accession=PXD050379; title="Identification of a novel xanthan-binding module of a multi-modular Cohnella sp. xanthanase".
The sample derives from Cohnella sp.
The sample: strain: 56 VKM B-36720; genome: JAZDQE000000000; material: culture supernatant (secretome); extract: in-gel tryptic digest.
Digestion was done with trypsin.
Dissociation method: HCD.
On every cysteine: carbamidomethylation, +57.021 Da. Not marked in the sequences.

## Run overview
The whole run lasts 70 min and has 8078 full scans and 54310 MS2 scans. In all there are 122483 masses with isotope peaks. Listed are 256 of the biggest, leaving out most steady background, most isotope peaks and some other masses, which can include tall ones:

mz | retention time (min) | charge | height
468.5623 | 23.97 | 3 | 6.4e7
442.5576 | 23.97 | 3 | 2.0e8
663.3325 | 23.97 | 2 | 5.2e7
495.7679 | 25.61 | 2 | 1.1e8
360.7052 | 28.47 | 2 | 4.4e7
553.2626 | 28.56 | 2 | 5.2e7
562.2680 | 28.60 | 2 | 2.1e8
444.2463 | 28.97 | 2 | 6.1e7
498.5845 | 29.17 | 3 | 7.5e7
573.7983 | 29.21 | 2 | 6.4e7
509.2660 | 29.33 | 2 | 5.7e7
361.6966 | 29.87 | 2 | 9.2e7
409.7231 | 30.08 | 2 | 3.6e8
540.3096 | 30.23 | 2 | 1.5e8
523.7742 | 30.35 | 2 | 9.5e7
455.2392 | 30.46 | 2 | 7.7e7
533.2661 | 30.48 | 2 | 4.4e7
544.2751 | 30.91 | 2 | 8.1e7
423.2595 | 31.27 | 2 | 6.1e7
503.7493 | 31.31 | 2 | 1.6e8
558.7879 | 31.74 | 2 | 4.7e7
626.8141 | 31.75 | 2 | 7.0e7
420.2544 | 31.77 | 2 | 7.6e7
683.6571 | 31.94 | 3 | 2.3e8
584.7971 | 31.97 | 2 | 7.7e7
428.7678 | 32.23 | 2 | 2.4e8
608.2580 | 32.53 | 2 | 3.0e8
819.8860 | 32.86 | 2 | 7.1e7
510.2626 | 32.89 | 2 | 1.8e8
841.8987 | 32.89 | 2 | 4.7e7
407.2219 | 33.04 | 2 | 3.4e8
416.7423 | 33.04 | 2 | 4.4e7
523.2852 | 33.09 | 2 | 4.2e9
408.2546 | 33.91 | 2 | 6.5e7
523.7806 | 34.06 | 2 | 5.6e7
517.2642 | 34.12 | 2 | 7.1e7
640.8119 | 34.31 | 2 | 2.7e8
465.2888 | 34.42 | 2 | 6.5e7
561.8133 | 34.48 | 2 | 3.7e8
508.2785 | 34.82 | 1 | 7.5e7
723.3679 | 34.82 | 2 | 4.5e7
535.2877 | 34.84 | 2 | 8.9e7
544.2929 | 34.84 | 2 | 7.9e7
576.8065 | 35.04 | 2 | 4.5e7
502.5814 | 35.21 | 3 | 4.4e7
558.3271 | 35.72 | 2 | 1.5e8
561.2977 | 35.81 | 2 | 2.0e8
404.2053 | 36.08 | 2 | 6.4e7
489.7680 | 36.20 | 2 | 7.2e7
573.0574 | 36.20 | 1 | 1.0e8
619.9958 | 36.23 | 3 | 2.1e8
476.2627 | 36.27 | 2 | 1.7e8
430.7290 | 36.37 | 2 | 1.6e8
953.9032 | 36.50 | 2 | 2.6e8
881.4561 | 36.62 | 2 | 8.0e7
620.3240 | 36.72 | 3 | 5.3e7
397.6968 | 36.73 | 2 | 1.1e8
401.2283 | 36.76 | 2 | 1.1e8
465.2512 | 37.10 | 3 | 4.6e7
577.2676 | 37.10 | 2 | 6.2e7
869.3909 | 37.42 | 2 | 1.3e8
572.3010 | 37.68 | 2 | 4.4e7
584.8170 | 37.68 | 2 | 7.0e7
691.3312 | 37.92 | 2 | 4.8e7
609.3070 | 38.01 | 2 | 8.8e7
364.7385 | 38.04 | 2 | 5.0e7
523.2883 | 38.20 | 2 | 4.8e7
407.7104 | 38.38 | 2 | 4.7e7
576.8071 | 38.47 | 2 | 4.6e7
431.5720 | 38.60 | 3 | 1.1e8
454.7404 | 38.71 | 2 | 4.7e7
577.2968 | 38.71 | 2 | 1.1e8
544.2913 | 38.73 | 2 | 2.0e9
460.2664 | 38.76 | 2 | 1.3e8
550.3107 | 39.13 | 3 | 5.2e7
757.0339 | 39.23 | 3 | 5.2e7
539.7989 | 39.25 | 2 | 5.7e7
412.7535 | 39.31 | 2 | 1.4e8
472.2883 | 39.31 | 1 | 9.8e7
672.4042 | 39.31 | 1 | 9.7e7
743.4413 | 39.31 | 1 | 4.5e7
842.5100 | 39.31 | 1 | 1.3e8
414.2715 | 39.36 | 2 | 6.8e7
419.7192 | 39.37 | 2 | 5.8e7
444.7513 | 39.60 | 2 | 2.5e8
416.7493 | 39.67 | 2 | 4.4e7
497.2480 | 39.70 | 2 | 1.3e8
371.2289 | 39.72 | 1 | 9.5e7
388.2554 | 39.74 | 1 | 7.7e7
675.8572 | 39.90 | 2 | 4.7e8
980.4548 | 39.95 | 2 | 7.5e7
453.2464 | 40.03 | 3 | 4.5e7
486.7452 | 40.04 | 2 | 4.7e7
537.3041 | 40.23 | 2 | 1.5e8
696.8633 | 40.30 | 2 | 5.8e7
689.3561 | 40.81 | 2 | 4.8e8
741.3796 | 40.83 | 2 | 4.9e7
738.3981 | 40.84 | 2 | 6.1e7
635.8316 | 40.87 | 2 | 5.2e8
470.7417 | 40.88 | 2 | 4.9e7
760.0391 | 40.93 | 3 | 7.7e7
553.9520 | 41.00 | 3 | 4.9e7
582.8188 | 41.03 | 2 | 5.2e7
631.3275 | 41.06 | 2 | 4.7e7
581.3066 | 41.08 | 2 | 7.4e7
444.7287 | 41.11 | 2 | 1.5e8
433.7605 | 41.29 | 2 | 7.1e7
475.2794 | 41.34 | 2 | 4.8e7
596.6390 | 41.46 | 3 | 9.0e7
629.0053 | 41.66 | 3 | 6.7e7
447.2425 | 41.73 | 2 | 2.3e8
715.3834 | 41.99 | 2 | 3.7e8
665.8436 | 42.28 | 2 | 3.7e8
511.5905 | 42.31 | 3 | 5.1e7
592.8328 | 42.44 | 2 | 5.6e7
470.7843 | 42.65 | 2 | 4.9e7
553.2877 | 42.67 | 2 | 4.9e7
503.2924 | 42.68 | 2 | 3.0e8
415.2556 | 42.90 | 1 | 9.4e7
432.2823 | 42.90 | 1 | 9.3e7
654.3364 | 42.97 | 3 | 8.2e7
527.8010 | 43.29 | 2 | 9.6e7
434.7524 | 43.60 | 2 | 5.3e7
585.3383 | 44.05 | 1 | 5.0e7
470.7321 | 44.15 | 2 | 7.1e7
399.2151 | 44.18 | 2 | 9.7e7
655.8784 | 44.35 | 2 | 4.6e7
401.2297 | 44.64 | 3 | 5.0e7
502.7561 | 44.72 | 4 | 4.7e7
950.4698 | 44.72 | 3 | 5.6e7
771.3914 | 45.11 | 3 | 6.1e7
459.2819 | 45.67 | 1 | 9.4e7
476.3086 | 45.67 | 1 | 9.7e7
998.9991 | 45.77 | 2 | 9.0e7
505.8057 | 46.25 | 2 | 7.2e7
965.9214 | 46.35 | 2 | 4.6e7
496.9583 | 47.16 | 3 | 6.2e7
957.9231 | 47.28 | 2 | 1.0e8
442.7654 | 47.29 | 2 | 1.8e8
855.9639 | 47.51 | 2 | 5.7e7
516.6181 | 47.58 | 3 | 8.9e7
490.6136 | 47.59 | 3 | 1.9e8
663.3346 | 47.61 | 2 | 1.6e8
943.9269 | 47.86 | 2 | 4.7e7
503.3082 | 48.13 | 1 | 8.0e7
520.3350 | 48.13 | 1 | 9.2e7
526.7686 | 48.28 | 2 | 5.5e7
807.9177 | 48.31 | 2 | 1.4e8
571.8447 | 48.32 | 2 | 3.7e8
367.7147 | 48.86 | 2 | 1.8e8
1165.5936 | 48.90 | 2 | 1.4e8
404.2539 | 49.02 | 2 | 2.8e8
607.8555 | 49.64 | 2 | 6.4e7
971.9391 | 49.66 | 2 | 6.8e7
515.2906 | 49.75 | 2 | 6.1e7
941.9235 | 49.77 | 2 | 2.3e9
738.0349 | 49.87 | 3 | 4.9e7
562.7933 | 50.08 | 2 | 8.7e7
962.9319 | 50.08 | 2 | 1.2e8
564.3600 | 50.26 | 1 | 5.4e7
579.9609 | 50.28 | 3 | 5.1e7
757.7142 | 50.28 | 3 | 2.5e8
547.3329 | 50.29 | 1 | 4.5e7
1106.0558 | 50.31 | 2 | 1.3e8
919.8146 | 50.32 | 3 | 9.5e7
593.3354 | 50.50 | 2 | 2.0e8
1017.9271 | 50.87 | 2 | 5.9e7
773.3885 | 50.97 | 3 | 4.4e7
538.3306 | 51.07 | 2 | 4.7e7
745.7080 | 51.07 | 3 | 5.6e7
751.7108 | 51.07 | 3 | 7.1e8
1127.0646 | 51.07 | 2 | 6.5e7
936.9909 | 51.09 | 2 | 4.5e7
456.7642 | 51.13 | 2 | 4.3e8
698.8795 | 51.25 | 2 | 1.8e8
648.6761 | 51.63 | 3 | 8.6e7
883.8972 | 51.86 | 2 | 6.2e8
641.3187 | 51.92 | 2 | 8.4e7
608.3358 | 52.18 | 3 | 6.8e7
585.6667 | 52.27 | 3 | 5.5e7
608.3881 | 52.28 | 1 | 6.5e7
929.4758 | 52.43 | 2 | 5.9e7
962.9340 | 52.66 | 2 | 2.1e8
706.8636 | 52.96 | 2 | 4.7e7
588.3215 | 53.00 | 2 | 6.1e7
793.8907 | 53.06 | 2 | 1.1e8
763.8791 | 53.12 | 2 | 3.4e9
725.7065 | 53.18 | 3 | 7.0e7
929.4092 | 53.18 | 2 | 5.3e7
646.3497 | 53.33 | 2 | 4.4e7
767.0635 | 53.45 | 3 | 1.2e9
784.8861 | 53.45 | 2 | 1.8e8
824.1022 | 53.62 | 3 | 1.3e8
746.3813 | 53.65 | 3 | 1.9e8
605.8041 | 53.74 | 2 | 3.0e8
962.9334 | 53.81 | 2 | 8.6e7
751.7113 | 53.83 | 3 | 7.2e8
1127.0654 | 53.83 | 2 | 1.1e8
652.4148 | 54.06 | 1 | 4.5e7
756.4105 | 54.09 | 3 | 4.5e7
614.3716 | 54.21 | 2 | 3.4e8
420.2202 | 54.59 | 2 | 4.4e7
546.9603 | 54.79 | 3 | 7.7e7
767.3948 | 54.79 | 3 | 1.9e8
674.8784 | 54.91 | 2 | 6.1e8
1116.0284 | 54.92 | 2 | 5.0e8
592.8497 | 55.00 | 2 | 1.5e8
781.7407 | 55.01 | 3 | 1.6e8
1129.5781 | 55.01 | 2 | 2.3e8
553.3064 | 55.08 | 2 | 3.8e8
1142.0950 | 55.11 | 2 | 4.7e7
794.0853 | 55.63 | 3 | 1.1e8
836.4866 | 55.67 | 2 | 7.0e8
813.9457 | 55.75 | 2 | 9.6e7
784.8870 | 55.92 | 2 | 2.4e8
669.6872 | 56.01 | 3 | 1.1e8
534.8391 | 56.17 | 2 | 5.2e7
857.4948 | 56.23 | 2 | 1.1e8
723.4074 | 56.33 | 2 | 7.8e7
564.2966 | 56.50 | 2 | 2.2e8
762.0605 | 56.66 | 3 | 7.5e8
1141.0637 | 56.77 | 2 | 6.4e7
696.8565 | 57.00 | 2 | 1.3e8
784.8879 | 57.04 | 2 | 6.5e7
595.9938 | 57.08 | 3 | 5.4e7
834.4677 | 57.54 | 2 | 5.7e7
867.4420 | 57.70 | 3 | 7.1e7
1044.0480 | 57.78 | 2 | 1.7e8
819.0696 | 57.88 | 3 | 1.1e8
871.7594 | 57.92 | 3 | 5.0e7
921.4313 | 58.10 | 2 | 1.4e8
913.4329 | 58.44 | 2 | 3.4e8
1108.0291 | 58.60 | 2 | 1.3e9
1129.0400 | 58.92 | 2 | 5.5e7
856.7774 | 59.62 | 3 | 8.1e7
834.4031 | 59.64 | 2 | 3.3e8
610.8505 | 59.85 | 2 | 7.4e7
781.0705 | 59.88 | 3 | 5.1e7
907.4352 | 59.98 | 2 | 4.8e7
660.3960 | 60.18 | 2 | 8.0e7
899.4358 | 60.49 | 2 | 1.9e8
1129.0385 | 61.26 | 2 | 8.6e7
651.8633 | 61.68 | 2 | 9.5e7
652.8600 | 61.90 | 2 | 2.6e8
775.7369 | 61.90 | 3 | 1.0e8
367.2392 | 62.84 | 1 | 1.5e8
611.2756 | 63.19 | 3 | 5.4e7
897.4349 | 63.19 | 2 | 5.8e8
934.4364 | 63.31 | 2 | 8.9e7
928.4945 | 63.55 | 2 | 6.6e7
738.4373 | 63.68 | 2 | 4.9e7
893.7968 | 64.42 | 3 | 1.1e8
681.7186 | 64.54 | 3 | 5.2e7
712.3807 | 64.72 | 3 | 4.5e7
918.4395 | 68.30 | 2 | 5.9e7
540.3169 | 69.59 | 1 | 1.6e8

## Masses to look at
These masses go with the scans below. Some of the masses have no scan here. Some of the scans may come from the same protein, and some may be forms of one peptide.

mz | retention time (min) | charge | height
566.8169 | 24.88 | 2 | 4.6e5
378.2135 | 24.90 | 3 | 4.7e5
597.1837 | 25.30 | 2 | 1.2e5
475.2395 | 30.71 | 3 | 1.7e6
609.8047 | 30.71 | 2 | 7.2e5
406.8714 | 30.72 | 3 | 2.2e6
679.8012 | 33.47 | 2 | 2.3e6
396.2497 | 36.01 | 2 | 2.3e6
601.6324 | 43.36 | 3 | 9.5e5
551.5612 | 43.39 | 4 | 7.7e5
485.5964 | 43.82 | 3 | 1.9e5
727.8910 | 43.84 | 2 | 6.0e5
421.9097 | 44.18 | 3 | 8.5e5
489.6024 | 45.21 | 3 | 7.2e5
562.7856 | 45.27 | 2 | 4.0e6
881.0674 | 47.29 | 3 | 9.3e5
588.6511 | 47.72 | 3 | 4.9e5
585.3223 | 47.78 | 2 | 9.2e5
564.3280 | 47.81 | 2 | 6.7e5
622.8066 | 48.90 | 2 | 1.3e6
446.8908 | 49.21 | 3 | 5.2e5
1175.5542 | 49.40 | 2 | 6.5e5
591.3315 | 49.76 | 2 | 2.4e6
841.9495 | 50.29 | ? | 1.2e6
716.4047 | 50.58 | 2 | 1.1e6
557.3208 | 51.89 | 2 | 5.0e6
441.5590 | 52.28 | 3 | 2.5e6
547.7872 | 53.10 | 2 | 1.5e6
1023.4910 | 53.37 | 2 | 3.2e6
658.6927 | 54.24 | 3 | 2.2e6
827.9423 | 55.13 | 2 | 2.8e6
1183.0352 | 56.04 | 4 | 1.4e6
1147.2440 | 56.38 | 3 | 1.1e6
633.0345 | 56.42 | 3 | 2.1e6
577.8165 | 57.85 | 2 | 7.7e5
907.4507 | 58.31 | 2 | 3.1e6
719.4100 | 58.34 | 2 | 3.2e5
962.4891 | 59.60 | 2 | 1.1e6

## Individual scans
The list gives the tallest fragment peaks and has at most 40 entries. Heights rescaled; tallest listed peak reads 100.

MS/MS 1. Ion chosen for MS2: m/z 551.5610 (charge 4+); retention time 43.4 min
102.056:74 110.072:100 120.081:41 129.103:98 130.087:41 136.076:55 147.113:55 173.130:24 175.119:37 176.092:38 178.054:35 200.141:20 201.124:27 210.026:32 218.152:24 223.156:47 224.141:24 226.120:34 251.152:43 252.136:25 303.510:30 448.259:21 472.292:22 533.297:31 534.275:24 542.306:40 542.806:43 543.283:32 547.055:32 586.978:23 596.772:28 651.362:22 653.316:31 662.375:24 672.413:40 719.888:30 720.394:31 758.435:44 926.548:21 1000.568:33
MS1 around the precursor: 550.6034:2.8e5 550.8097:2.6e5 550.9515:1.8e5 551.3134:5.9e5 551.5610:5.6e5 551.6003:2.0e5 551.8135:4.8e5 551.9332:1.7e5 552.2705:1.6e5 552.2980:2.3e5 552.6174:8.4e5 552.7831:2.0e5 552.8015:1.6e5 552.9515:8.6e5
Fragment annotation:
y1 +K	147.11
y2 +A	218.15
y7	758.44
y8++ +H	448.26
y12++	662.38
y13++ +D	719.89
y18+++	651.36
b2 +HI	251.15
b16+++	586.98
y1-H2O	129.10
y1-NH3	130.09
y2-H2O	200.14
y2-NH3	201.12
a2	223.16
prec-NH3++++	547.06
imm E	102.06
imm H	110.07
y13++ 13C	720.39
Leading candidate: HIVTANKDLMALHGQEILAK at M+1
P(correct): 90%

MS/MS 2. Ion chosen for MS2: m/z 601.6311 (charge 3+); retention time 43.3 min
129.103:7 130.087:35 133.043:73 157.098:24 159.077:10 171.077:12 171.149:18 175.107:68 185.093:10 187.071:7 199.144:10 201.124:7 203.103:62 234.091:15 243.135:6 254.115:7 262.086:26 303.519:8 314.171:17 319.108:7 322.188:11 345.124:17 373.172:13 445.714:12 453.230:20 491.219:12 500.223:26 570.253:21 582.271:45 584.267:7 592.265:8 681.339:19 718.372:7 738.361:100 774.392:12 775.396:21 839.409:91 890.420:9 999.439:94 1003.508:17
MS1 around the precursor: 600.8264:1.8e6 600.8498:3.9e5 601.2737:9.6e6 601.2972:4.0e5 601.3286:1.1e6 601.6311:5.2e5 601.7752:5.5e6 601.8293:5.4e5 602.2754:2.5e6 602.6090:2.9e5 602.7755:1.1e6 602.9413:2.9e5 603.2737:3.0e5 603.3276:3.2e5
Fragment annotation: -
Leading candidate: unassigned

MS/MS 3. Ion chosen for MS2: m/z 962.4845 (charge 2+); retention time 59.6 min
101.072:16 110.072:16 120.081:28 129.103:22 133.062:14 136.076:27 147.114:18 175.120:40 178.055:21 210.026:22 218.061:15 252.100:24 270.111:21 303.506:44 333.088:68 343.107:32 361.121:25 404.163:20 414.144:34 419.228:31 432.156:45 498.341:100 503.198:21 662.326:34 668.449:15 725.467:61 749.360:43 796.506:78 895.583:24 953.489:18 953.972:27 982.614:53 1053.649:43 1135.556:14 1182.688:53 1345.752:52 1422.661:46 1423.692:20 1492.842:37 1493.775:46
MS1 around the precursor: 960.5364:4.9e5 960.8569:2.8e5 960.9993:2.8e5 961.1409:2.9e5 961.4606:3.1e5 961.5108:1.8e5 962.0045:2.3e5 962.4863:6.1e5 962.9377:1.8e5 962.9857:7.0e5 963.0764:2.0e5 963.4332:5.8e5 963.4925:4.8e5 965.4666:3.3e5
Fragment annotation:
y1 +R	175.12
y4 +PII	498.34
y6 +GI	668.45
y7 +G	725.47
y8 +A	796.51
y9 +V	895.58
y10 +S	982.61
y11 +A	1053.65
y12 +E	1182.69
y13 +Y	1345.75
b2 +GC	218.06
b3 +D	333.09
b4 +V	432.16
b4-H2O	414.14
a4	404.16
prec-H2O++	953.49
prec-NH3++	953.97
imm F	120.08
imm Y	136.08
Leading candidate: GCDVFYEASVAGGIPIIR
P(correct): 99%

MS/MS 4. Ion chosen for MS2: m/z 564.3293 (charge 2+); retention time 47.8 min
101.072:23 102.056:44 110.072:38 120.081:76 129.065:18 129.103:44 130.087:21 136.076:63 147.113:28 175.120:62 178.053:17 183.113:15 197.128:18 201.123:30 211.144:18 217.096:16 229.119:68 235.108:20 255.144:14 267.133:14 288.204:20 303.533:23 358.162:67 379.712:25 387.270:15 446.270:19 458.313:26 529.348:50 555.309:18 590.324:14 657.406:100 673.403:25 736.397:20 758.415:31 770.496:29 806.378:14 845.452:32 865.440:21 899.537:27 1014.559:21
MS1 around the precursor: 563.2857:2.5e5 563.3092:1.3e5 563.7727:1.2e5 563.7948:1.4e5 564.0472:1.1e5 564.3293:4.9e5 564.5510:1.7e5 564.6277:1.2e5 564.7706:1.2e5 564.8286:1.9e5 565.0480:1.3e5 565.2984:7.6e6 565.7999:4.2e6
Fragment annotation:
y1 +R	175.12
y2 +L	288.20
y3 +V	387.27
y4 +A	458.31
y5 +A	529.35
y6 +Q	657.41
y7 +I	770.50
y8 +E	899.54
y9 +D	1014.56
b2 +LD	229.12
b3 +E	358.16
a2	201.12
imm Q	101.07
imm E	102.06
Leading candidate: LDEIQAAVLR
P(correct): 99%

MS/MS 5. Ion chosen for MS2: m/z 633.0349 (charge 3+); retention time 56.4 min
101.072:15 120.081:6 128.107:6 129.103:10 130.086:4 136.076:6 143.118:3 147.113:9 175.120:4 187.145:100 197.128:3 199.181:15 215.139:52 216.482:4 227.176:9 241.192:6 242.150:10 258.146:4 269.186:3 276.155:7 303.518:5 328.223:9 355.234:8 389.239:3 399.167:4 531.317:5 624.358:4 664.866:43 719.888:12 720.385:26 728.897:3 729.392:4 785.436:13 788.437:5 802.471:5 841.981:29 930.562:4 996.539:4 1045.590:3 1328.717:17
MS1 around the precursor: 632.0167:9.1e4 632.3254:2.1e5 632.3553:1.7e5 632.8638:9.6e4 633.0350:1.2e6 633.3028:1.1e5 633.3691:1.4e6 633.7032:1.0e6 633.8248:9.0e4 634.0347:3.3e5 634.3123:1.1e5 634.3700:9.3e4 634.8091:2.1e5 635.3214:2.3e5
Fragment annotation:
y1 +K	147.11
y2 +E	276.16
y3 +I	389.24
y5 +AA	531.32
y8 +SAL	802.47
y9 +K	930.56
y10 +D	1045.59
y12 +PW	1328.72
y12++	664.87
y13++ +Q	728.90
y14++ +I	785.44
y15++ +I	841.98
b2 +TL	215.14
b3 +I	328.22
y1-H2O	129.10
y1-NH3	130.09
y2-H2O	258.15
y13-H2O++	719.89
y13-NH3++	720.39
b2-H2O	197.13
a2	187.15
int LI-CO	199.18
int LI	227.18
int IQ	242.15
int IIQ	355.23
int PWD	399.17
imm Q	101.07
y13++ 13C	729.39
Leading candidate: TLIIQPWDKSALAAIEK
P(correct): 99%

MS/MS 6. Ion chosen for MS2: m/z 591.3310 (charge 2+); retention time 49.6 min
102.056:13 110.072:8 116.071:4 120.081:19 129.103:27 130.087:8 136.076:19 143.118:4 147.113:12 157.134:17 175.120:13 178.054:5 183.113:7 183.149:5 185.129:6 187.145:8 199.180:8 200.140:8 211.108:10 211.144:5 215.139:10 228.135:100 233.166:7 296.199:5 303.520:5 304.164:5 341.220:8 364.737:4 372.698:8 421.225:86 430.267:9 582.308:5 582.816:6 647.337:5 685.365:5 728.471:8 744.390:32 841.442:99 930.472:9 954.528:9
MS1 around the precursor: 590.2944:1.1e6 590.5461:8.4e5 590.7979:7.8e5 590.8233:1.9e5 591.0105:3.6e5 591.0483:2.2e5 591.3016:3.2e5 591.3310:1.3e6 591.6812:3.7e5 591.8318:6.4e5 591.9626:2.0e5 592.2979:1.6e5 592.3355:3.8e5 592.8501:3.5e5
Fragment annotation:
y1 +R	175.12
y2 +E	304.16
y5 +LTE	647.34
y6 +P	744.39
y6++	372.70
y7 +P	841.44
y7++	421.23
y8 +I	954.53
b2 +LN	228.14
b3 +I	341.22
b2-NH3	211.11
a2	200.14
prec-NH3++	582.82
int IP-CO	183.15
int LT-CO	187.15
int IP	211.14
int LT	215.14
imm E	102.06
Leading candidate: LNIPPLTEER
P(correct): 99%

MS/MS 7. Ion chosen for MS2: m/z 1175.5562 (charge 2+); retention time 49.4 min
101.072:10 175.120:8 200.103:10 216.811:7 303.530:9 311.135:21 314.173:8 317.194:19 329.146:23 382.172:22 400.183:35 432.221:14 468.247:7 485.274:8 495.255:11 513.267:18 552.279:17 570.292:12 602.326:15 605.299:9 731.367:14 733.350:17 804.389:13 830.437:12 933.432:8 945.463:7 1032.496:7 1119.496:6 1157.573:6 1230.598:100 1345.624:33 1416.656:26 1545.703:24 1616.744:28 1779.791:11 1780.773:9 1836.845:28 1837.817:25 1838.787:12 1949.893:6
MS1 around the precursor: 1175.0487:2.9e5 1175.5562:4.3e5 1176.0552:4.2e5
Fragment annotation:
y1 +R	175.12
y3 +AA	317.19
y4 +D	432.22
y6 +GL	602.33
y7 +E	731.37
y8 +V	830.44
y9 +D	945.46
y10 +S	1032.50
y12 +PT	1230.60
y13 +D	1345.62
y14 +A	1416.66
y15 +E	1545.70
y16 +A	1616.74
y17 +Y	1779.79
b3 +EAQ	329.15
b4 +A	400.18
b5 +L	513.27
b6 +G	570.29
b7 +Y	733.35
b8 +A	804.39
b9 +E	933.43
b11 +AD	1119.50
b3-H2O	311.14
b4-H2O	382.17
b5-H2O	495.26
b6-H2O	552.28
a5	485.27
int AQ	200.10
imm Q	101.07
Leading candidate: EAQALGYAEADPTSDVEGLDAAR at M+1
P(correct): 99%

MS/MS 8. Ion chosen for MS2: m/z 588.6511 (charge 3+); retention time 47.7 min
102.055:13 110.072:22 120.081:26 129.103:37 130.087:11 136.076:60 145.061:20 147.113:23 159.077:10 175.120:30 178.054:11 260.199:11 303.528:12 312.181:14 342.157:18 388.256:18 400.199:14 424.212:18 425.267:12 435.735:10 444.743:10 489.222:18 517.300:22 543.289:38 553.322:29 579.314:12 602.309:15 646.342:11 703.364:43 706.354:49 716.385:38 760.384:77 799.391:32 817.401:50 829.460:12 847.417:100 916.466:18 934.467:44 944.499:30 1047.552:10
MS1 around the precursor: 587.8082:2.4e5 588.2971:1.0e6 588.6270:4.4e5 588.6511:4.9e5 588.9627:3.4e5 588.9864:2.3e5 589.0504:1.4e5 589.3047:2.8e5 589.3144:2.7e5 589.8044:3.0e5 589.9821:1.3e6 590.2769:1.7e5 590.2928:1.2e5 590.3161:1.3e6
Fragment annotation:
y1 +R	175.12
y2 +H	312.18
y3 +I	425.27
y4 +Q	553.32
y5 +Y	716.39
y7 +DL	944.50
b5	543.29
b6 +Y	706.35
b8 +ID	934.47
b9 +L	1047.55
y9-NH3++	602.31
int GT	159.08
imm H	110.07
imm Y	136.08
Leading candidate: RLGTDYIDLYQIHR at M+1
P(correct): 99%

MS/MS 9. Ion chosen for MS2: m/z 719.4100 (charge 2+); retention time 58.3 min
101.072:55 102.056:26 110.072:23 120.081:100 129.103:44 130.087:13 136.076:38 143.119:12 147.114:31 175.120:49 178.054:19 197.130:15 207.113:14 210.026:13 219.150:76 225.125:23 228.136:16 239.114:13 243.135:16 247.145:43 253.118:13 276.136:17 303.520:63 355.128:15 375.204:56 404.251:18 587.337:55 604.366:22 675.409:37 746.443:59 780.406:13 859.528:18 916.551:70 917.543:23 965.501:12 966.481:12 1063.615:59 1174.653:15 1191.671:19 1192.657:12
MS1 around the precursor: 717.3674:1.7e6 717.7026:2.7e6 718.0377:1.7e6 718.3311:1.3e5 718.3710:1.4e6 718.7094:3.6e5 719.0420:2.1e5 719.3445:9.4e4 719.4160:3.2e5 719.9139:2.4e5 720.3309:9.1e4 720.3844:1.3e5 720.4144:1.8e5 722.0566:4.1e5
Fragment annotation:
y1 +K	147.11
y4 +SAV	404.25
y6 +SL	604.37
y7 +A	675.41
y8 +A	746.44
y9 +L	859.53
y10 +G	916.55
y11 +F	1063.62
y12 +Q	1191.67
b2 +FV	247.15
b3 +Q	375.20
b12	1192.66
y1-H2O	129.10
y1-NH3	130.09
y6-NH3	587.34
y12-NH3	1174.65
a2	219.15
int VQ	228.14
int QF	276.14
imm Q	101.07
imm F	120.08
Leading candidate: FVQFGLAASLSAVK
P(correct): 99%

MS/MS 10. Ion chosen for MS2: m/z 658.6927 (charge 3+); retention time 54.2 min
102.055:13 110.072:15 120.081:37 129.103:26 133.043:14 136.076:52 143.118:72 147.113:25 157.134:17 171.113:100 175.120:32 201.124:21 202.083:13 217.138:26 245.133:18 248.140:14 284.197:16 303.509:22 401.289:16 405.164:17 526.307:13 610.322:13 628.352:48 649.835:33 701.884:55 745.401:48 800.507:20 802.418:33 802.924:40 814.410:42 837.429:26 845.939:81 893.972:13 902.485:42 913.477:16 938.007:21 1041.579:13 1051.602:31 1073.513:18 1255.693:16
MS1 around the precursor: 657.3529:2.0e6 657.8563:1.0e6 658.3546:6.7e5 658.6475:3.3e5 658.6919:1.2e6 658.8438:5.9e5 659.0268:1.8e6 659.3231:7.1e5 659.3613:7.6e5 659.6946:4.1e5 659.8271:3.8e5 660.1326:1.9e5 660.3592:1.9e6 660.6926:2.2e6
Fragment annotation: -
Leading candidate: not identified

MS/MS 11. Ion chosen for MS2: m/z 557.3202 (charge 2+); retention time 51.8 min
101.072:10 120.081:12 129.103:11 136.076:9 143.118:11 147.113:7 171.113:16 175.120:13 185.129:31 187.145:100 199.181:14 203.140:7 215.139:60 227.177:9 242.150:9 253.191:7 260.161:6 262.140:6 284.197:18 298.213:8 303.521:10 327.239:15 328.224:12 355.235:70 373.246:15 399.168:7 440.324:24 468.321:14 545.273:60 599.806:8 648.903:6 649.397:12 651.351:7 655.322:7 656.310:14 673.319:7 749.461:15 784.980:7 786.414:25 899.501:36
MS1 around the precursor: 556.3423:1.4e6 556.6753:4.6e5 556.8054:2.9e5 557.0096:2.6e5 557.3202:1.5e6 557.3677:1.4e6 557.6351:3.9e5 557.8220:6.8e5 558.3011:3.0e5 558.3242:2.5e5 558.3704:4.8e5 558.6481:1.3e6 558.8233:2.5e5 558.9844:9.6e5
Relative to scan 5, the neutral mass is about 783.46 Da lighter. Shared peaks include scan 5's b2, b3 and y1. Shifted by that mass: scan 5's y10 to 262.14 (y2 here), y12 to 545.27 (y4 here).
Fragment annotation:
y1 +K	147.11
y2 +D	262.14
y4 +PW	545.27
y6 +IQ	786.41
y7 +I	899.50
b2 +TL	215.14
b3 +I	328.22
y1-H2O	129.10
y5-H2O	655.32
y5-NH3	656.31
b6-NH3	649.40
a2	187.15
int LI-CO	199.18
int LI	227.18
int IQ	242.15
int IIQ	355.24
int PWD	399.17
int LIIQ	468.32
imm Q	101.07
Leading candidate: TLIIQPWDK
P(correct): 99%

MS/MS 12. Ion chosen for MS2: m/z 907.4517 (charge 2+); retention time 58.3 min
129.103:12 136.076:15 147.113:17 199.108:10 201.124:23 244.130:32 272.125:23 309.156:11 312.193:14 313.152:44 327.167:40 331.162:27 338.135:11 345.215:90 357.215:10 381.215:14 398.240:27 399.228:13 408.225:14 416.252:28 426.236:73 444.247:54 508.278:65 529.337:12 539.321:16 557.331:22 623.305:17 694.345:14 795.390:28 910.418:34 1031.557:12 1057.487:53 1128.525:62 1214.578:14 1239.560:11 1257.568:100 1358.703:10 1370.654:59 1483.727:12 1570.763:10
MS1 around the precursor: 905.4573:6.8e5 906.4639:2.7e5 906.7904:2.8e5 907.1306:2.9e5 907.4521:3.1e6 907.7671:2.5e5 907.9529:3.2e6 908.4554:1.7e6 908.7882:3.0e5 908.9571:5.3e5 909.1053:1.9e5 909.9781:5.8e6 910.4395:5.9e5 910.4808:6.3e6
Fragment annotation:
y1 +K	147.11
y3 +PT	345.22
y4 +Y	508.28
y5 +D	623.31
y6 +A	694.35
y7 +T	795.39
y8 +D	910.42
y9 +F	1057.49
y10 +A	1128.53
y11 +E	1257.57
y12 +I	1370.65
y13 +L	1483.73
y14 +S	1570.76
b3 +SGV	244.13
b4 +S	331.16
b5 +L	444.25
b6 +I	557.33
y1-H2O	129.10
y11-H2O	1239.56
b4-H2O	313.15
b5-H2O	426.24
b6-H2O	539.32
a5	416.25
a6	529.34
int PT	199.11
int SL	201.12
int GVSL	357.22
imm Y	136.08
Leading candidate: SGVSLIEAFDTADYPTK
P(correct): 99%

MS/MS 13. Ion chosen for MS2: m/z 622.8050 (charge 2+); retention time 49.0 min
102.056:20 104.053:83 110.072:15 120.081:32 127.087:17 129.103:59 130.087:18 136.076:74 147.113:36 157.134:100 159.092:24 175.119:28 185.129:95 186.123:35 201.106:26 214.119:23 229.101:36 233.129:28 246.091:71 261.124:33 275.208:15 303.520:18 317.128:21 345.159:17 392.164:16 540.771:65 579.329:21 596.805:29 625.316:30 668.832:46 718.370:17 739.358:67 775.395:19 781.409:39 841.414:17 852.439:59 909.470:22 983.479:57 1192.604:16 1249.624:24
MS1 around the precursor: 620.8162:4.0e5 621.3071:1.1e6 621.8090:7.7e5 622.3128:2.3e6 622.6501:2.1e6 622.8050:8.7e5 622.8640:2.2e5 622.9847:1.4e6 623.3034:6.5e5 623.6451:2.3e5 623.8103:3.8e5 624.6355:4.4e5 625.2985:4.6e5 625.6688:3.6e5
Fragment annotation:
y1 +R	175.12
y5	579.33
y6 +C	739.36
y7 +I	852.44
y8 +M	983.48
y9++ +P	540.77
b2 +YP	261.12
b3 +M	392.16
a2	233.13
imm M	104.05
imm Y	136.08
Leading candidate: YPMICYGIAR at M+1
P(correct): 99%

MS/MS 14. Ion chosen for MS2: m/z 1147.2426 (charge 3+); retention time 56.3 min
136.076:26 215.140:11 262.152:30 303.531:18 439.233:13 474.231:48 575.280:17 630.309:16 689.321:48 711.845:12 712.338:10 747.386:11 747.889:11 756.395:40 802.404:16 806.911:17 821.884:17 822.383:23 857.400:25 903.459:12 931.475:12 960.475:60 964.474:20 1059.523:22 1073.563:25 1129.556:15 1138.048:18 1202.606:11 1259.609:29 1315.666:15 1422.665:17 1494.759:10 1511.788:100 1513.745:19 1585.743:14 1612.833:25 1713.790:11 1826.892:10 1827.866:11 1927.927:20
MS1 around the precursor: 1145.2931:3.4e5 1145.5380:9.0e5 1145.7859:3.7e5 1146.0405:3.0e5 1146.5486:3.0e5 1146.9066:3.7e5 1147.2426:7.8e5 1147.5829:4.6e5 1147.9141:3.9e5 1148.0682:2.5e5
Fragment annotation:
y2 +SR	262.15
y4 +PD	474.23
y5 +T	575.28
y6 +N	689.32
y7 +I	802.40
y8 +T	903.46
y9 +G	960.48
y10 +L	1073.56
y12 +NQ	1315.67
y14 +PV	1511.79
y14++	756.40
y15 +T	1612.83
y15++	806.91
b9	931.48
b10 +Q	1059.52
b12 +AE	1259.61
b12++	630.31
b13 +Y	1422.67
b13++	711.85
b14 +Y	1585.74
b15++ +G	821.88
b16 +A	1713.79
b16++	857.40
b17 +L	1826.89
b18 +T	1927.93
b18++	964.47
y14-NH3	1494.76
y14-H2O++	747.39
y14-NH3++	747.89
int LT	215.14
int PVNQ	439.23
imm Y	136.08
b15++ 13C	822.38
Leading candidate: ASAAM[Oxidation]LDRVQAEYYGALTPVNQLGTINTPDSR at M+1
P(correct): 99%

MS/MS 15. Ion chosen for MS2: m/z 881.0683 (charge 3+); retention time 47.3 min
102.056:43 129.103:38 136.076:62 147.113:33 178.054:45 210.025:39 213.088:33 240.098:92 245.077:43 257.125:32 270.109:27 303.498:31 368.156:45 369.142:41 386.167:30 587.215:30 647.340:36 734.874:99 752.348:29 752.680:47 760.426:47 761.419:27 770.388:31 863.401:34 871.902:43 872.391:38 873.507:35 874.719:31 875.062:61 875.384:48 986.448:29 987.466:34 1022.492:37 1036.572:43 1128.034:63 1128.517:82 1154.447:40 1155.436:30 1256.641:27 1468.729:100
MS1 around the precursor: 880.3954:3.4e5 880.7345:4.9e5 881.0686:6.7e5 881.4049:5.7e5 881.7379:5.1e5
Fragment annotation:
y1 +K	147.11
y5	647.34
y6 +L	760.43
y7 +I	873.51
y8 +Y	1036.57
y10 +GY	1256.64
y12 +PD	1468.73
y12++	734.87
y13++ +A	770.39
y17++	986.45
y20++ +PDA	1128.03
y20+++	752.35
b2 +QQ	257.13
b3 +E	386.17
y1-H2O	129.10
b2-NH3	240.10
b3-H2O	368.16
b3-NH3	369.14
b11-H2O	1154.45
b11-NH3	1155.44
prec-H2O+++	874.72
prec-NH3+++	875.06
int PD	213.09
int DQ[Deamidated]	245.08
int PDG	270.11
int PDAGMD	587.22
imm E	102.06
imm Y	136.08
y20+++ 13C	752.68
Leading candidate: QQEPDAGMDQ[Deamidated]APDGYYILNEEKK at M+1
P(correct): 90%

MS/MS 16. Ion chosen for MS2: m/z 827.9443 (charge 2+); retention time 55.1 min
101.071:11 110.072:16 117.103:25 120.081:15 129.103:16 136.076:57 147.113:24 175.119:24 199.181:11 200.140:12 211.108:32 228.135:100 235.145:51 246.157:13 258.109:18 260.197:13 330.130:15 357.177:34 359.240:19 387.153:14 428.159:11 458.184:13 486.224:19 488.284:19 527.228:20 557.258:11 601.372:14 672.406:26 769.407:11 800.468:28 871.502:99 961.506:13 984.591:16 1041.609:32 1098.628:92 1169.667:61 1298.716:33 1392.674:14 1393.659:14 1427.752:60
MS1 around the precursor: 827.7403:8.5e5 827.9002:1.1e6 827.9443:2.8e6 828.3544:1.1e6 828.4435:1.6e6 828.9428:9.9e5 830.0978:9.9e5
Fragment annotation:
y1 +R	175.12
y2 +A	246.16
y3 +L	359.24
y4 +E	488.28
y5 +L	601.37
y6 +A	672.41
y7 +Q	800.47
y8 +A	871.50
y9 +I	984.59
y10 +G	1041.61
y11 +G	1098.63
y12 +A	1169.67
y13 +E	1298.72
y14 +E	1427.75
b2 +VQ	228.14
b3 +E	357.18
b4 +E	486.22
b5 +A	557.26
y15-H2O++	769.41
b2-NH3	211.11
a2	200.14
int QE	258.11
int EEA	330.13
int QEE	387.15
imm Q	101.07
Leading candidate: VQEEAGGIAQALELAR
P(correct): 99%

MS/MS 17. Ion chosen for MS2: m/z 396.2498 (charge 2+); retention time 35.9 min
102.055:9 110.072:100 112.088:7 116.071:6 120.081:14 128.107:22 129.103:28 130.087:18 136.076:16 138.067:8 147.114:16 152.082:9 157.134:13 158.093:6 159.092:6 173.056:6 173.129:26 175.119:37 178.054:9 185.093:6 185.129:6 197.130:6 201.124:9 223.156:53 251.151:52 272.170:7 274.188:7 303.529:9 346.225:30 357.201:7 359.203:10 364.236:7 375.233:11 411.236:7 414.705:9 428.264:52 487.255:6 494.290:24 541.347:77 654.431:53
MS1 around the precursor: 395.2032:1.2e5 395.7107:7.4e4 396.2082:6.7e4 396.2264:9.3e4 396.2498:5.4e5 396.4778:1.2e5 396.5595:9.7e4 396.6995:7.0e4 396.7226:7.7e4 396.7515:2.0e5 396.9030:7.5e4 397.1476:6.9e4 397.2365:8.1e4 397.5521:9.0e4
Fragment annotation:
y1 +R	175.12
y4 +PVG	428.26
y5 +L	541.35
y6 +L	654.43
b2 +HL	251.15
b3 +L	364.24
y1-NH3	158.09
y4-NH3	411.24
b3-H2O	346.23
a2	223.16
int PV	197.13
imm H	110.07
imm R-NH3	112.09
Leading candidate: HLLPVGR
P(correct): 95%

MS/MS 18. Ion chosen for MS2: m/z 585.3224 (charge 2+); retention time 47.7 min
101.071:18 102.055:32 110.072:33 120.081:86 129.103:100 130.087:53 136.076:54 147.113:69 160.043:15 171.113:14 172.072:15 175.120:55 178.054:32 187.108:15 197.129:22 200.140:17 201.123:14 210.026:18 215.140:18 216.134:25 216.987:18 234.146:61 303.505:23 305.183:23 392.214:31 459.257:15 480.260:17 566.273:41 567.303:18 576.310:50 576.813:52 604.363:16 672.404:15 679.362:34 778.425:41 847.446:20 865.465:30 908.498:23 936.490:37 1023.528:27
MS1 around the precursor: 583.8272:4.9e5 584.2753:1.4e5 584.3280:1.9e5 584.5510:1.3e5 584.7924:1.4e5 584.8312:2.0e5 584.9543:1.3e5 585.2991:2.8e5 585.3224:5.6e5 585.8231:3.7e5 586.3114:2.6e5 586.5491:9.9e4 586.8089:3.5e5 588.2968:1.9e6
Fragment annotation:
y1 +K	147.11
y2 +S	234.15
y3 +A	305.18
y4 +S	392.21
y6 +LV	604.36
b4	566.27
b5 +L	679.36
b6 +V	778.43
b7 +S	865.47
b8 +A	936.49
b9 +S	1023.53
y1-H2O	129.10
y1-NH3	130.09
y2-H2O	216.13
b7-H2O	847.45
a8	908.50
prec-H2O++	576.31
prec-NH3++	576.81
int VS	187.11
imm F	120.08
Leading candidate: RFFDLVSASK
P(correct): 99%

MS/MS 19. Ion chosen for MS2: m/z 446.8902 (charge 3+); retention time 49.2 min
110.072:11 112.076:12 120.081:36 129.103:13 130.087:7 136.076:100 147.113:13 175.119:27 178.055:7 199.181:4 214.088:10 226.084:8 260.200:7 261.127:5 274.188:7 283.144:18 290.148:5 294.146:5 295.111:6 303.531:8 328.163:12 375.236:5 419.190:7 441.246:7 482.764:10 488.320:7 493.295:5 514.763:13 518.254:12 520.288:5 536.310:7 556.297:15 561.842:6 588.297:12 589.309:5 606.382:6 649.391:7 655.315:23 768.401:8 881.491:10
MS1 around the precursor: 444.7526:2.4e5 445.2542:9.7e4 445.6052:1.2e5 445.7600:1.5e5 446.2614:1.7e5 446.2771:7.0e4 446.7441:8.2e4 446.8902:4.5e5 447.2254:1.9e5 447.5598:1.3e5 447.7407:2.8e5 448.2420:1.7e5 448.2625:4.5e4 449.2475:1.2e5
Fragment annotation:
y1 +R	175.12
y2 +D	290.15
y3 +E	419.19
y4 +V	518.25
y5 +H	655.32
y5++	328.16
y6 +L	768.40
y7 +L	881.49
y7++	441.25
y8++ +M[Oxidation]	514.76
y9++ +F	588.30
y8-CH4SO++	482.76
y9-CH4SO++	556.30
a2	283.14
int M[Oxidation]L	261.13
int FM[Oxidation]	295.11
imm H	110.07
imm F	120.08
imm Y	136.08
Leading candidate: YFM[Oxidation]LLHVEDR
P(correct): 99%

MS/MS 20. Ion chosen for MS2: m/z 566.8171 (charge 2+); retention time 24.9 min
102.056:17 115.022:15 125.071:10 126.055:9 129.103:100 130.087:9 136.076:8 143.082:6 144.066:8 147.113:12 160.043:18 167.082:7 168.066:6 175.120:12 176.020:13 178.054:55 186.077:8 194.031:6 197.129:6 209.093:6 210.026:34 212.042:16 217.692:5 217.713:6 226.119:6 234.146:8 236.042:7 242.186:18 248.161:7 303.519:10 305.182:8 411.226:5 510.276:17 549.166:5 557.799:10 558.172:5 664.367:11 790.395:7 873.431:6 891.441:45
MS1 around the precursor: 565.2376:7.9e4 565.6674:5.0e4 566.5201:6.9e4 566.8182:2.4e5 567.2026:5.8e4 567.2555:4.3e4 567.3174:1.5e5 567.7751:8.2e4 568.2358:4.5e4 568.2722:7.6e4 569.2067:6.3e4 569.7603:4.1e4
Fragment annotation:
y1 +K	147.11
y2 +S	234.15
y3 +A	305.18
y7	790.40
y8 +T	891.44
y9++ +K	510.28
b2 +LK	242.19
y1-H2O	129.10
y1-NH3	130.09
y8-H2O	873.43
imm E	102.06
Leading candidate: LKTDEQIASK
P(correct): 99%

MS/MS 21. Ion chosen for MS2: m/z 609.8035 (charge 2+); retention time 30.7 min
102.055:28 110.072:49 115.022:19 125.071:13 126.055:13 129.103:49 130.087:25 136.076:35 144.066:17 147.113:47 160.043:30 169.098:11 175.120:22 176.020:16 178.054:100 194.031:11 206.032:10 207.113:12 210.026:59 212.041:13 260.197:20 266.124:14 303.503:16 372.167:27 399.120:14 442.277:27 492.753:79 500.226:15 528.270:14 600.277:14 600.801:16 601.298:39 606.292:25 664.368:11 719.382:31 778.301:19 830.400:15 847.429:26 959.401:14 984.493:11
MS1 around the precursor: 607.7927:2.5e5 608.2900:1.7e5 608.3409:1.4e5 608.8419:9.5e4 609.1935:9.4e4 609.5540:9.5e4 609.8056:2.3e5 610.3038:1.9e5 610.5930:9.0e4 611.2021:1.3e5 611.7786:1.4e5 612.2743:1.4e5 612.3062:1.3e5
Fragment annotation:
y1 +K	147.11
y2 +I	260.20
y5 +GCE	606.29
y6 +L	719.38
y7 +Q	847.43
y8 +H	984.49
y8++	492.75
y9++ +A	528.27
b3 +YAH	372.17
b4 +Q	500.23
b8	959.40
y1-H2O	129.10
y1-NH3	130.09
a2	207.11
prec-H2O++	600.80
int HQ	266.12
imm E	102.06
imm H	110.07
imm Y	136.08
Leading candidate: YAHQLGCEIK
P(correct): 99%

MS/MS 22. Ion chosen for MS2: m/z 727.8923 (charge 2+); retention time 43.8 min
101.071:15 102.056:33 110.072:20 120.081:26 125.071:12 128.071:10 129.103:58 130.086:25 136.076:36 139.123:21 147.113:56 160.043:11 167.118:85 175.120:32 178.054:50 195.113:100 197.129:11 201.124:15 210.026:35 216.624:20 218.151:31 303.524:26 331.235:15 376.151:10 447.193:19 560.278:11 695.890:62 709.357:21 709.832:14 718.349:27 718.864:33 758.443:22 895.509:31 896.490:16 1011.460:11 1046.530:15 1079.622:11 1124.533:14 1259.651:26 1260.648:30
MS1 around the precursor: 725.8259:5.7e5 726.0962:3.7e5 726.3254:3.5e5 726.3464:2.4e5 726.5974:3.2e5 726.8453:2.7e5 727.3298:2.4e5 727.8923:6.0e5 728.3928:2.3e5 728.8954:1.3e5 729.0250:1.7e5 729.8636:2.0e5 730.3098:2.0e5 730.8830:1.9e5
Fragment annotation:
y1 +K	147.11
y2 +A	218.15
y3 +L	331.24
y7	758.44
y8 +H	895.51
y10 +AL	1079.62
b3 +DLM[Oxidation]	376.15
b4 +A	447.19
b5 +L	560.28
b9	1011.46
b10 +I	1124.53
y1-H2O	129.10
y1-NH3	130.09
a2	201.12
prec-CH4SO++	695.89
imm Q	101.07
imm E	102.06
imm H	110.07
Leading candidate: DLM[Oxidation]ALHGQEILAK
P(correct): 99%

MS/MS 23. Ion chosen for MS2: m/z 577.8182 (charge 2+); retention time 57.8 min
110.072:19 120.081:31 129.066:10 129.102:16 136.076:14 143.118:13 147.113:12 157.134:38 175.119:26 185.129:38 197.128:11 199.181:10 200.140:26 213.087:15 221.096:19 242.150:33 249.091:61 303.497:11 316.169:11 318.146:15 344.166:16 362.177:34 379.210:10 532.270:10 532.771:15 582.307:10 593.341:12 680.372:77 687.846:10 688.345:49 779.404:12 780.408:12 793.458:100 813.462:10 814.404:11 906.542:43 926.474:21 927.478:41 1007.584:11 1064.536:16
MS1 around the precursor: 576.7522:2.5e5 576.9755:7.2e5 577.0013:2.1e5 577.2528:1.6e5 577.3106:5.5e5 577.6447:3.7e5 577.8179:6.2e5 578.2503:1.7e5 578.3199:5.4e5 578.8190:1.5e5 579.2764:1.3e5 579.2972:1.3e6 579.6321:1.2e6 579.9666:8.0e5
Fragment annotation:
y1 +R	175.12
y3 +GF	379.21
y5 +TL	593.34
y6 +S	680.37
y7 +L	793.46
y8 +I	906.54
y9 +T	1007.58
b2 +M[Oxidation]T	249.09
b3 +I	362.18
b3-H2O	344.17
a2	221.10
imm F	120.08
Leading candidate: M[Oxidation]TILSTLGFR
P(correct): 99%

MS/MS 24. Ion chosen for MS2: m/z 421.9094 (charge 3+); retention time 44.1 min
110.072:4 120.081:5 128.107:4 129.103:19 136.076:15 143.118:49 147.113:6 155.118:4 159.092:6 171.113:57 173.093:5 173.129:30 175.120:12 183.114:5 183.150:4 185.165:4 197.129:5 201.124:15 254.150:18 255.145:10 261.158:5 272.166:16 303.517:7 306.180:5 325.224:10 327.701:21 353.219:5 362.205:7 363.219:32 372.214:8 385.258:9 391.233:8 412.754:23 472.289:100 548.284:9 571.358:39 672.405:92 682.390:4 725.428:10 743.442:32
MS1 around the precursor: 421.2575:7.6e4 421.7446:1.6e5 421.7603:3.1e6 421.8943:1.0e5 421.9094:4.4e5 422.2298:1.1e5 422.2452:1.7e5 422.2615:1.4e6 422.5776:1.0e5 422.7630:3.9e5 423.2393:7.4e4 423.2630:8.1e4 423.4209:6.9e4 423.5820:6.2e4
Fragment annotation:
y1 +K	147.11
y2 +N	261.16
y3 +T	362.21
y4 +W	548.28
y1-H2O	129.10
y3-NH3++	173.09
imm Y	136.08
imm W	159.09
Leading candidate: LKPLTYWTNK
P(correct): 75%

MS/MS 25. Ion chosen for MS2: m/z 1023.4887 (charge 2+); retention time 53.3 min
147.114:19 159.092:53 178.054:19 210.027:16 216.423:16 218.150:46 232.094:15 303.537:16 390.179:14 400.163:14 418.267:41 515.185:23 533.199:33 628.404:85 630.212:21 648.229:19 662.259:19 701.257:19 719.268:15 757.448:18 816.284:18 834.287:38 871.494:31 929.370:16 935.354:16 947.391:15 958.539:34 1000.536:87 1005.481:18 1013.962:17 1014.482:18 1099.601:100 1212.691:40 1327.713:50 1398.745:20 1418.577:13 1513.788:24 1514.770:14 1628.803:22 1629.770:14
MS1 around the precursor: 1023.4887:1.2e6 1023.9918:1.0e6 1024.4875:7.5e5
Fragment annotation:
y1 +K	147.11
y2 +A	218.15
y4 +SI	418.27
y6 +PI	628.40
y7 +E	757.45
y8 +N	871.49
y9 +E	1000.54
y10 +V	1099.60
y11 +I	1212.69
y12 +D	1327.71
y13 +A	1398.75
y14 +D	1513.79
y15 +D	1628.80
b3 +SGS	232.09
b5 +WD	533.20
b6 +D	648.23
b7 +A	719.27
b8 +D	834.29
b9 +I	947.39
b13	1418.58
b4-H2O	400.16
b5-H2O	515.19
b6-H2O	630.21
b7-H2O	701.26
b8-H2O	816.28
b9-H2O	929.37
prec-H2O++	1014.48
imm W	159.09
Leading candidate: SGSWDDADIVENEPISIAK
P(correct): 99%

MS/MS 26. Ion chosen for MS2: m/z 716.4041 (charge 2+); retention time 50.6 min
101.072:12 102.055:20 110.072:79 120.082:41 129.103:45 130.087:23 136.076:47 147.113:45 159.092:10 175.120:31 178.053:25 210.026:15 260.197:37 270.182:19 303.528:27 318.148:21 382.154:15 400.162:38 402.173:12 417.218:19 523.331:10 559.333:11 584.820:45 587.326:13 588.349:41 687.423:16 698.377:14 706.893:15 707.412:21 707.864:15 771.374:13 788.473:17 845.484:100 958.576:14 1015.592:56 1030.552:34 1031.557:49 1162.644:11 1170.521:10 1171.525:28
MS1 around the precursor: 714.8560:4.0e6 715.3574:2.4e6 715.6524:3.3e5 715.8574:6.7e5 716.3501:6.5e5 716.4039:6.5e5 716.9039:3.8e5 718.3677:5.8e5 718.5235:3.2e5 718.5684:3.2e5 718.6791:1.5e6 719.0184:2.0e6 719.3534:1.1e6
Fragment annotation:
y1 +R	175.12
y6	588.35
y7 +V	687.42
y8 +T	788.47
y9 +G	845.48
y10 +L	958.58
y11 +G	1015.59
y12 +M[Oxidation]	1162.64
b3 +VGL	270.18
b4 +M[Oxidation]	417.22
b6 +GL	587.33
a2	129.10
a6	559.33
int GLM[Oxidation]	318.15
Leading candidate: VGLM[Oxidation]GLGTVGTGVVR
P(correct): 99%

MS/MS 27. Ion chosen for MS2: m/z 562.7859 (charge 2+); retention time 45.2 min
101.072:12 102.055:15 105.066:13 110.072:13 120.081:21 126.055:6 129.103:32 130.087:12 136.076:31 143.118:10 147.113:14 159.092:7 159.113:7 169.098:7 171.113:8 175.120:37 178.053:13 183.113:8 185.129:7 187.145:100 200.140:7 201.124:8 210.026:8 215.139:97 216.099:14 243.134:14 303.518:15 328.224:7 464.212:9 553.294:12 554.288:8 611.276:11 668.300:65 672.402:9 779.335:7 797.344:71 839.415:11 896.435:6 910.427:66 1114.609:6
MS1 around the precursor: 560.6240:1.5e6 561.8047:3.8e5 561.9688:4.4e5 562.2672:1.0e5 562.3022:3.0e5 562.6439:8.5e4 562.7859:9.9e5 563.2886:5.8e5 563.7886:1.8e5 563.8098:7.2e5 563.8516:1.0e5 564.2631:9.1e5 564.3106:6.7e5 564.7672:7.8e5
Fragment annotation:
y1 +R	175.12
y4 +SSD	464.21
y5 +F	611.28
y6 +G	668.30
y7 +E	797.34
y8 +I	910.43
b2 +TL	215.14
b3 +I	328.22
y7-H2O	779.34
a2	187.15
int IE	243.13
imm E	102.06
imm F	120.08
Leading candidate: TLIEGFSSDR
P(correct): 99%

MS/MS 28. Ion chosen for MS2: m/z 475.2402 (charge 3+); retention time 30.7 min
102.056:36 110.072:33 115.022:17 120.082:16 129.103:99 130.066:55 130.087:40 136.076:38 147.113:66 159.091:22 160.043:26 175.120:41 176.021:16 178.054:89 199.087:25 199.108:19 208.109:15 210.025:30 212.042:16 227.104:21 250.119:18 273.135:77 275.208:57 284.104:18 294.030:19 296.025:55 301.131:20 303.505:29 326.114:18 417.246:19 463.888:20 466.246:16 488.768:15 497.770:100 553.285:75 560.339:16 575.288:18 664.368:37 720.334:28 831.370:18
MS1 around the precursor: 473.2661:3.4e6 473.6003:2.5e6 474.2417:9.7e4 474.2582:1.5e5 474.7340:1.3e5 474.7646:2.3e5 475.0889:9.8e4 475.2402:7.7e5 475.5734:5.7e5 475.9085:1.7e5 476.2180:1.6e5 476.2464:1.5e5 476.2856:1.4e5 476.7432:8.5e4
Fragment annotation:
y1 +K	147.11
y2 +K	275.21
y5 +GID	560.34
y9++	497.77
b2 +NW	301.13
y1-H2O	129.10
y1-NH3	130.09
y9-H2O++	488.77
y10-H2O++	553.29
b2-NH3	284.10
a2	273.14
imm E	102.06
imm H	110.07
imm W	159.09
Leading candidate: NWEPEAHGIDKK
P(correct): 90%

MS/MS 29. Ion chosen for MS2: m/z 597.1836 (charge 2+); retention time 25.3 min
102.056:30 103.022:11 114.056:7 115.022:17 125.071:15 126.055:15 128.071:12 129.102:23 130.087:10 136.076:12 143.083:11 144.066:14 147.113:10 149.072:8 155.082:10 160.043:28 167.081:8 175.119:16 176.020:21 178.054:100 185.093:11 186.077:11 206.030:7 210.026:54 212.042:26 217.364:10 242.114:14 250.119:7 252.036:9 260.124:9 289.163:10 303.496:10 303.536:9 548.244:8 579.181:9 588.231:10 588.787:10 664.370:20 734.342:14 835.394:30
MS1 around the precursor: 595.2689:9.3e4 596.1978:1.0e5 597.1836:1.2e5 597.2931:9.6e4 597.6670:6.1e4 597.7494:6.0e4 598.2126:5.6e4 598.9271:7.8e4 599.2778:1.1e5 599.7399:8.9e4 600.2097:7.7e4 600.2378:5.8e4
Fragment annotation: -
Leading candidate: none found

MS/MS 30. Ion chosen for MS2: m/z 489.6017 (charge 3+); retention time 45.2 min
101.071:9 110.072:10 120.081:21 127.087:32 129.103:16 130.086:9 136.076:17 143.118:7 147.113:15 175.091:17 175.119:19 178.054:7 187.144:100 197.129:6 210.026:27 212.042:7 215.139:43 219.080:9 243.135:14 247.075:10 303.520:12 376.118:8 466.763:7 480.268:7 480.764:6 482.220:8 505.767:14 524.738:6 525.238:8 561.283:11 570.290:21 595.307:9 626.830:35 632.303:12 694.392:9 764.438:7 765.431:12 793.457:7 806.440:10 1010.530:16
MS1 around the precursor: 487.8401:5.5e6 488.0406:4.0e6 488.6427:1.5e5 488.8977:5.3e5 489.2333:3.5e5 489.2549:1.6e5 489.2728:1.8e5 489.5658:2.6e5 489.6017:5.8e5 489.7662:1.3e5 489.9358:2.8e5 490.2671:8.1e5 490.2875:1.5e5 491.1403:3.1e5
Against scan 27, the neutral mass is about 342.23 Da heavier. The peaks in common include scan 27's b2. Moved by the same mass: scan 27's y4 to 806.44 (y7 here), y6 to 1010.53 (y9 here).
Fragment annotation:
y1 +K	147.11
y7	806.44
y9 +GF	1010.53
y9++	505.77
y10++ +E	570.29
y11++ +I	626.83
b2 +TL	215.14
y1-H2O	129.10
y1-NH3	130.09
y10-H2O++	561.28
b2-H2O	197.13
a2	187.14
int IE	243.14
imm F	120.08
Leading candidate: TLIEGFSSDRITK
P(correct): 90%

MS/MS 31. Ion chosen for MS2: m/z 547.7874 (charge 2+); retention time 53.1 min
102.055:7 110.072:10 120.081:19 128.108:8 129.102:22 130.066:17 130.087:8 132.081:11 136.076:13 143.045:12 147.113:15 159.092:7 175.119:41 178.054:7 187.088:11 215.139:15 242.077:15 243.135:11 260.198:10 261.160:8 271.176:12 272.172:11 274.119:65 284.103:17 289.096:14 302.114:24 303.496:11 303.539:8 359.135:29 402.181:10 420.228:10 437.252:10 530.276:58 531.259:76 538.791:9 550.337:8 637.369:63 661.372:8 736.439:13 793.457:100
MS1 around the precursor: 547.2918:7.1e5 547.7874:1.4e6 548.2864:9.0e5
Fragment annotation:
y1 +R	175.12
y3 +VY	437.25
y4 +I	550.34
y5 +S	637.37
y6 +V	736.44
y7 +G	793.46
b2 +DW	302.11
b3 +G	359.14
y3-NH3	420.23
b2-H2O	284.10
a2	274.12
imm Y	136.08
imm W	159.09
Leading candidate: DWGVSIVYR
P(correct): 99%

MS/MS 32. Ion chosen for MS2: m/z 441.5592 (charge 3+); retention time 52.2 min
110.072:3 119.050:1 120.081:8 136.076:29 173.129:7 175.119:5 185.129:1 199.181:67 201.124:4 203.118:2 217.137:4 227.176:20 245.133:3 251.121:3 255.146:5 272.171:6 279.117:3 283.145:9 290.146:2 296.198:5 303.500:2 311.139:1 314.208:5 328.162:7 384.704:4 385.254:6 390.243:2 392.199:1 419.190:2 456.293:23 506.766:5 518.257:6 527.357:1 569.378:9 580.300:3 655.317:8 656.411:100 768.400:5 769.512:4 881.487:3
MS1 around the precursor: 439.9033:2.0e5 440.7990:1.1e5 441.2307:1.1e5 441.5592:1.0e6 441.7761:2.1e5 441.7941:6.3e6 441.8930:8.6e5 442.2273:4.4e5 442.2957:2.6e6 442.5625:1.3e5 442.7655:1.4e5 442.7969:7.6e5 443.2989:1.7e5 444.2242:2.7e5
Against scan 19, the neutral mass is about 15.99 Da lighter. Shared peaks include scan 19's y1, y2, y3, y4, y5, y5++, y6 and y7. Moved by the same mass, divided by the ion's charge: that scan's y8++ to 506.77, y9++ to 580.30.
Fragment annotation:
y1 +R	175.12
y2 +D	290.15
y3 +E	419.19
y4 +V	518.26
y5 +H	655.32
y5++	328.16
y6 +L	768.40
y6++	384.70
y7 +L	881.49
y8++ +M	506.77
y9++ +F	580.30
b2 +YF	311.14
y4-NH3++	251.12
a2	283.15
int FML	392.20
imm H	110.07
imm F	120.08
imm Y	136.08
Leading candidate: YFMLLHVEDR
P(correct): 99%

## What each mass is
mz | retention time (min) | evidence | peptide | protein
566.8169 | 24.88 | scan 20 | LKTDEQIASK | Homoserine dehydrogenase (A0ABT6TDU3)
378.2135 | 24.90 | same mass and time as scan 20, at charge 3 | LKTDEQIASK | Homoserine dehydrogenase (A0ABT6TDU3)
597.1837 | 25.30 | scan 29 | unassigned | -
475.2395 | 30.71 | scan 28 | NWEPEAHGIDKK | fabF
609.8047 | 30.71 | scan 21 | YAHQLGCEIK | Homoserine dehydrogenase (A0ABT6TDU3)
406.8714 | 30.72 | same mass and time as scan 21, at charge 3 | YAHQLGCEIK | Homoserine dehydrogenase (A0ABT6TDU3)
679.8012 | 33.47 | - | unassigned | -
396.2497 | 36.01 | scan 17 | HLLPVGR | Glucose-1-phosphate thymidylyltransferase (A0ABT6TCI9)
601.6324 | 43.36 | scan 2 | unassigned | -
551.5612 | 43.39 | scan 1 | HIVTANKDLMALHGQEILAK at M+1 | Homoserine dehydrogenase (A0ABT6TDU3)
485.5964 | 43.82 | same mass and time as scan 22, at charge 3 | DLM[Oxidation]ALHGQEILAK | Homoserine dehydrogenase (A0ABT6TDU3)
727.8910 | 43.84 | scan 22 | DLM[Oxidation]ALHGQEILAK | Homoserine dehydrogenase (A0ABT6TDU3)
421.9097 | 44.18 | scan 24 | LKPLTYWTNK (uncertain) | Glucose-1-phosphate thymidylyltransferase (A0ABT6TCI9), if the peptide is right
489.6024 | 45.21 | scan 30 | TLIEGFSSDRITK | Homoserine dehydrogenase (A0ABT6TDU3)
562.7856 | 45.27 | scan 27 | TLIEGFSSDR | Homoserine dehydrogenase (A0ABT6TDU3)
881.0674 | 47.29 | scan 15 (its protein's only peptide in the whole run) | QQEPDAGMDQ[Deamidated]APDGYYILNEEKK at M+1 | DUF4309 domain-containing protein (A0ABT6TAU9) (rests on one peptide)
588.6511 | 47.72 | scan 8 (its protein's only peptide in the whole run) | RLGTDYIDLYQIHR at M+1 | Aldo/keto reductase (A0ABT6TS00) (rests on one peptide)
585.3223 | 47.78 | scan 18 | RFFDLVSASK | Aminotransferase (A0A3D9IXJ4)
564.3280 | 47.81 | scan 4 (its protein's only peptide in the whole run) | LDEIQAAVLR | DegT/DnrJ/EryC1/StrS family aminotransferase (A0ABT6TWX8) (rests on one peptide)
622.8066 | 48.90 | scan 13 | YPMICYGIAR at M+1 | Glucose-1-phosphate thymidylyltransferase (A0ABT6TCI9)
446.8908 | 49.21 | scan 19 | YFM[Oxidation]LLHVEDR | Homoserine dehydrogenase (A0ABT6TDU3)
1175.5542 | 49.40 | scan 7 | EAQALGYAEADPTSDVEGLDAAR at M+1 | Homoserine dehydrogenase (A0ABT6TDU3)
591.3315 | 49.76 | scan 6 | LNIPPLTEER | frr
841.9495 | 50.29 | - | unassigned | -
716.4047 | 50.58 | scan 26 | VGLM[Oxidation]GLGTVGTGVVR | Homoserine dehydrogenase (A0ABT6TDU3)
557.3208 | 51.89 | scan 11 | TLIIQPWDK | frr
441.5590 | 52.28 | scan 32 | YFMLLHVEDR | Homoserine dehydrogenase (A0ABT6TDU3)
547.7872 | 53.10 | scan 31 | DWGVSIVYR | Glucose-1-phosphate thymidylyltransferase (A0ABT6TCI9)
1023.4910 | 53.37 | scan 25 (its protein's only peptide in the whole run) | SGSWDDADIVENEPISIAK | DUF4309 domain-containing protein (A0ABT6TAU9) (rests on one peptide)
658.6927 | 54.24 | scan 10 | unassigned | -
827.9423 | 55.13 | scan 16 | VQEEAGGIAQALELAR | Glucose-1-phosphate thymidylyltransferase (A0ABT6TCI9)
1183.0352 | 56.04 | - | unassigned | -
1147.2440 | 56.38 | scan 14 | ASAAM[Oxidation]LDRVQAEYYGALTPVNQLGTINTPDSR at M+1 | frr
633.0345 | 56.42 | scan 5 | TLIIQPWDKSALAAIEK | frr
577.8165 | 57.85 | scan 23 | M[Oxidation]TILSTLGFR | Homoserine dehydrogenase (A0ABT6TDU3)
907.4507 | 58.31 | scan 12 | SGVSLIEAFDTADYPTK | fabF
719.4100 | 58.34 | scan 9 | FVQFGLAASLSAVK | fabF
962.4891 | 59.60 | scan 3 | GCDVFYEASVAGGIPIIR | Homoserine dehydrogenase (A0ABT6TDU3)

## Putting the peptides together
- Scans 1, 3, 7, 19, 20, 21, 22, 23, 26, 27, 30 and 32: 11 peptides of Homoserine dehydrogenase (KB449_07850, A0ABT6TDU3, Cohnella hashimotonis). These scans cover residues 6-20, 99-118, 123-153, 182-204, 206-215, 238-247 and 339-358 of its 428 residues.
- Scans 5, 6, 11 and 14: 4 peptides of Ribosome-recycling factor (frr, A0ABT6TH82, Cohnella hashimotonis). These scans cover residues 32-80 and 100-109 of its 184 residues.
- Scans 9, 12 and 28: 3 peptides of 3-oxoacyl-[acyl-carrier-protein] synthase 2 (fabF, A0ABT6THJ4, Cohnella hashimotonis). These scans cover residues 32-48, 55-66 and 74-87 of its 413 residues.
- Scans 13, 16, 17 and 31: 4 peptides of Glucose-1-phosphate thymidylyltransferase (KB449_05420, A0ABT6TCI9, Cohnella hashimotonis). These scans cover residues 24-40 and 70-94 of its 241 residues. Scan 24 may belong here too.
- Scans 15 and 25: 2 peptides of DUF4309 domain-containing protein (KB449_03250, A0ABT6TAU9, Cohnella hashimotonis). These scans cover residues 83-105 and 125-143 of its 179 residues.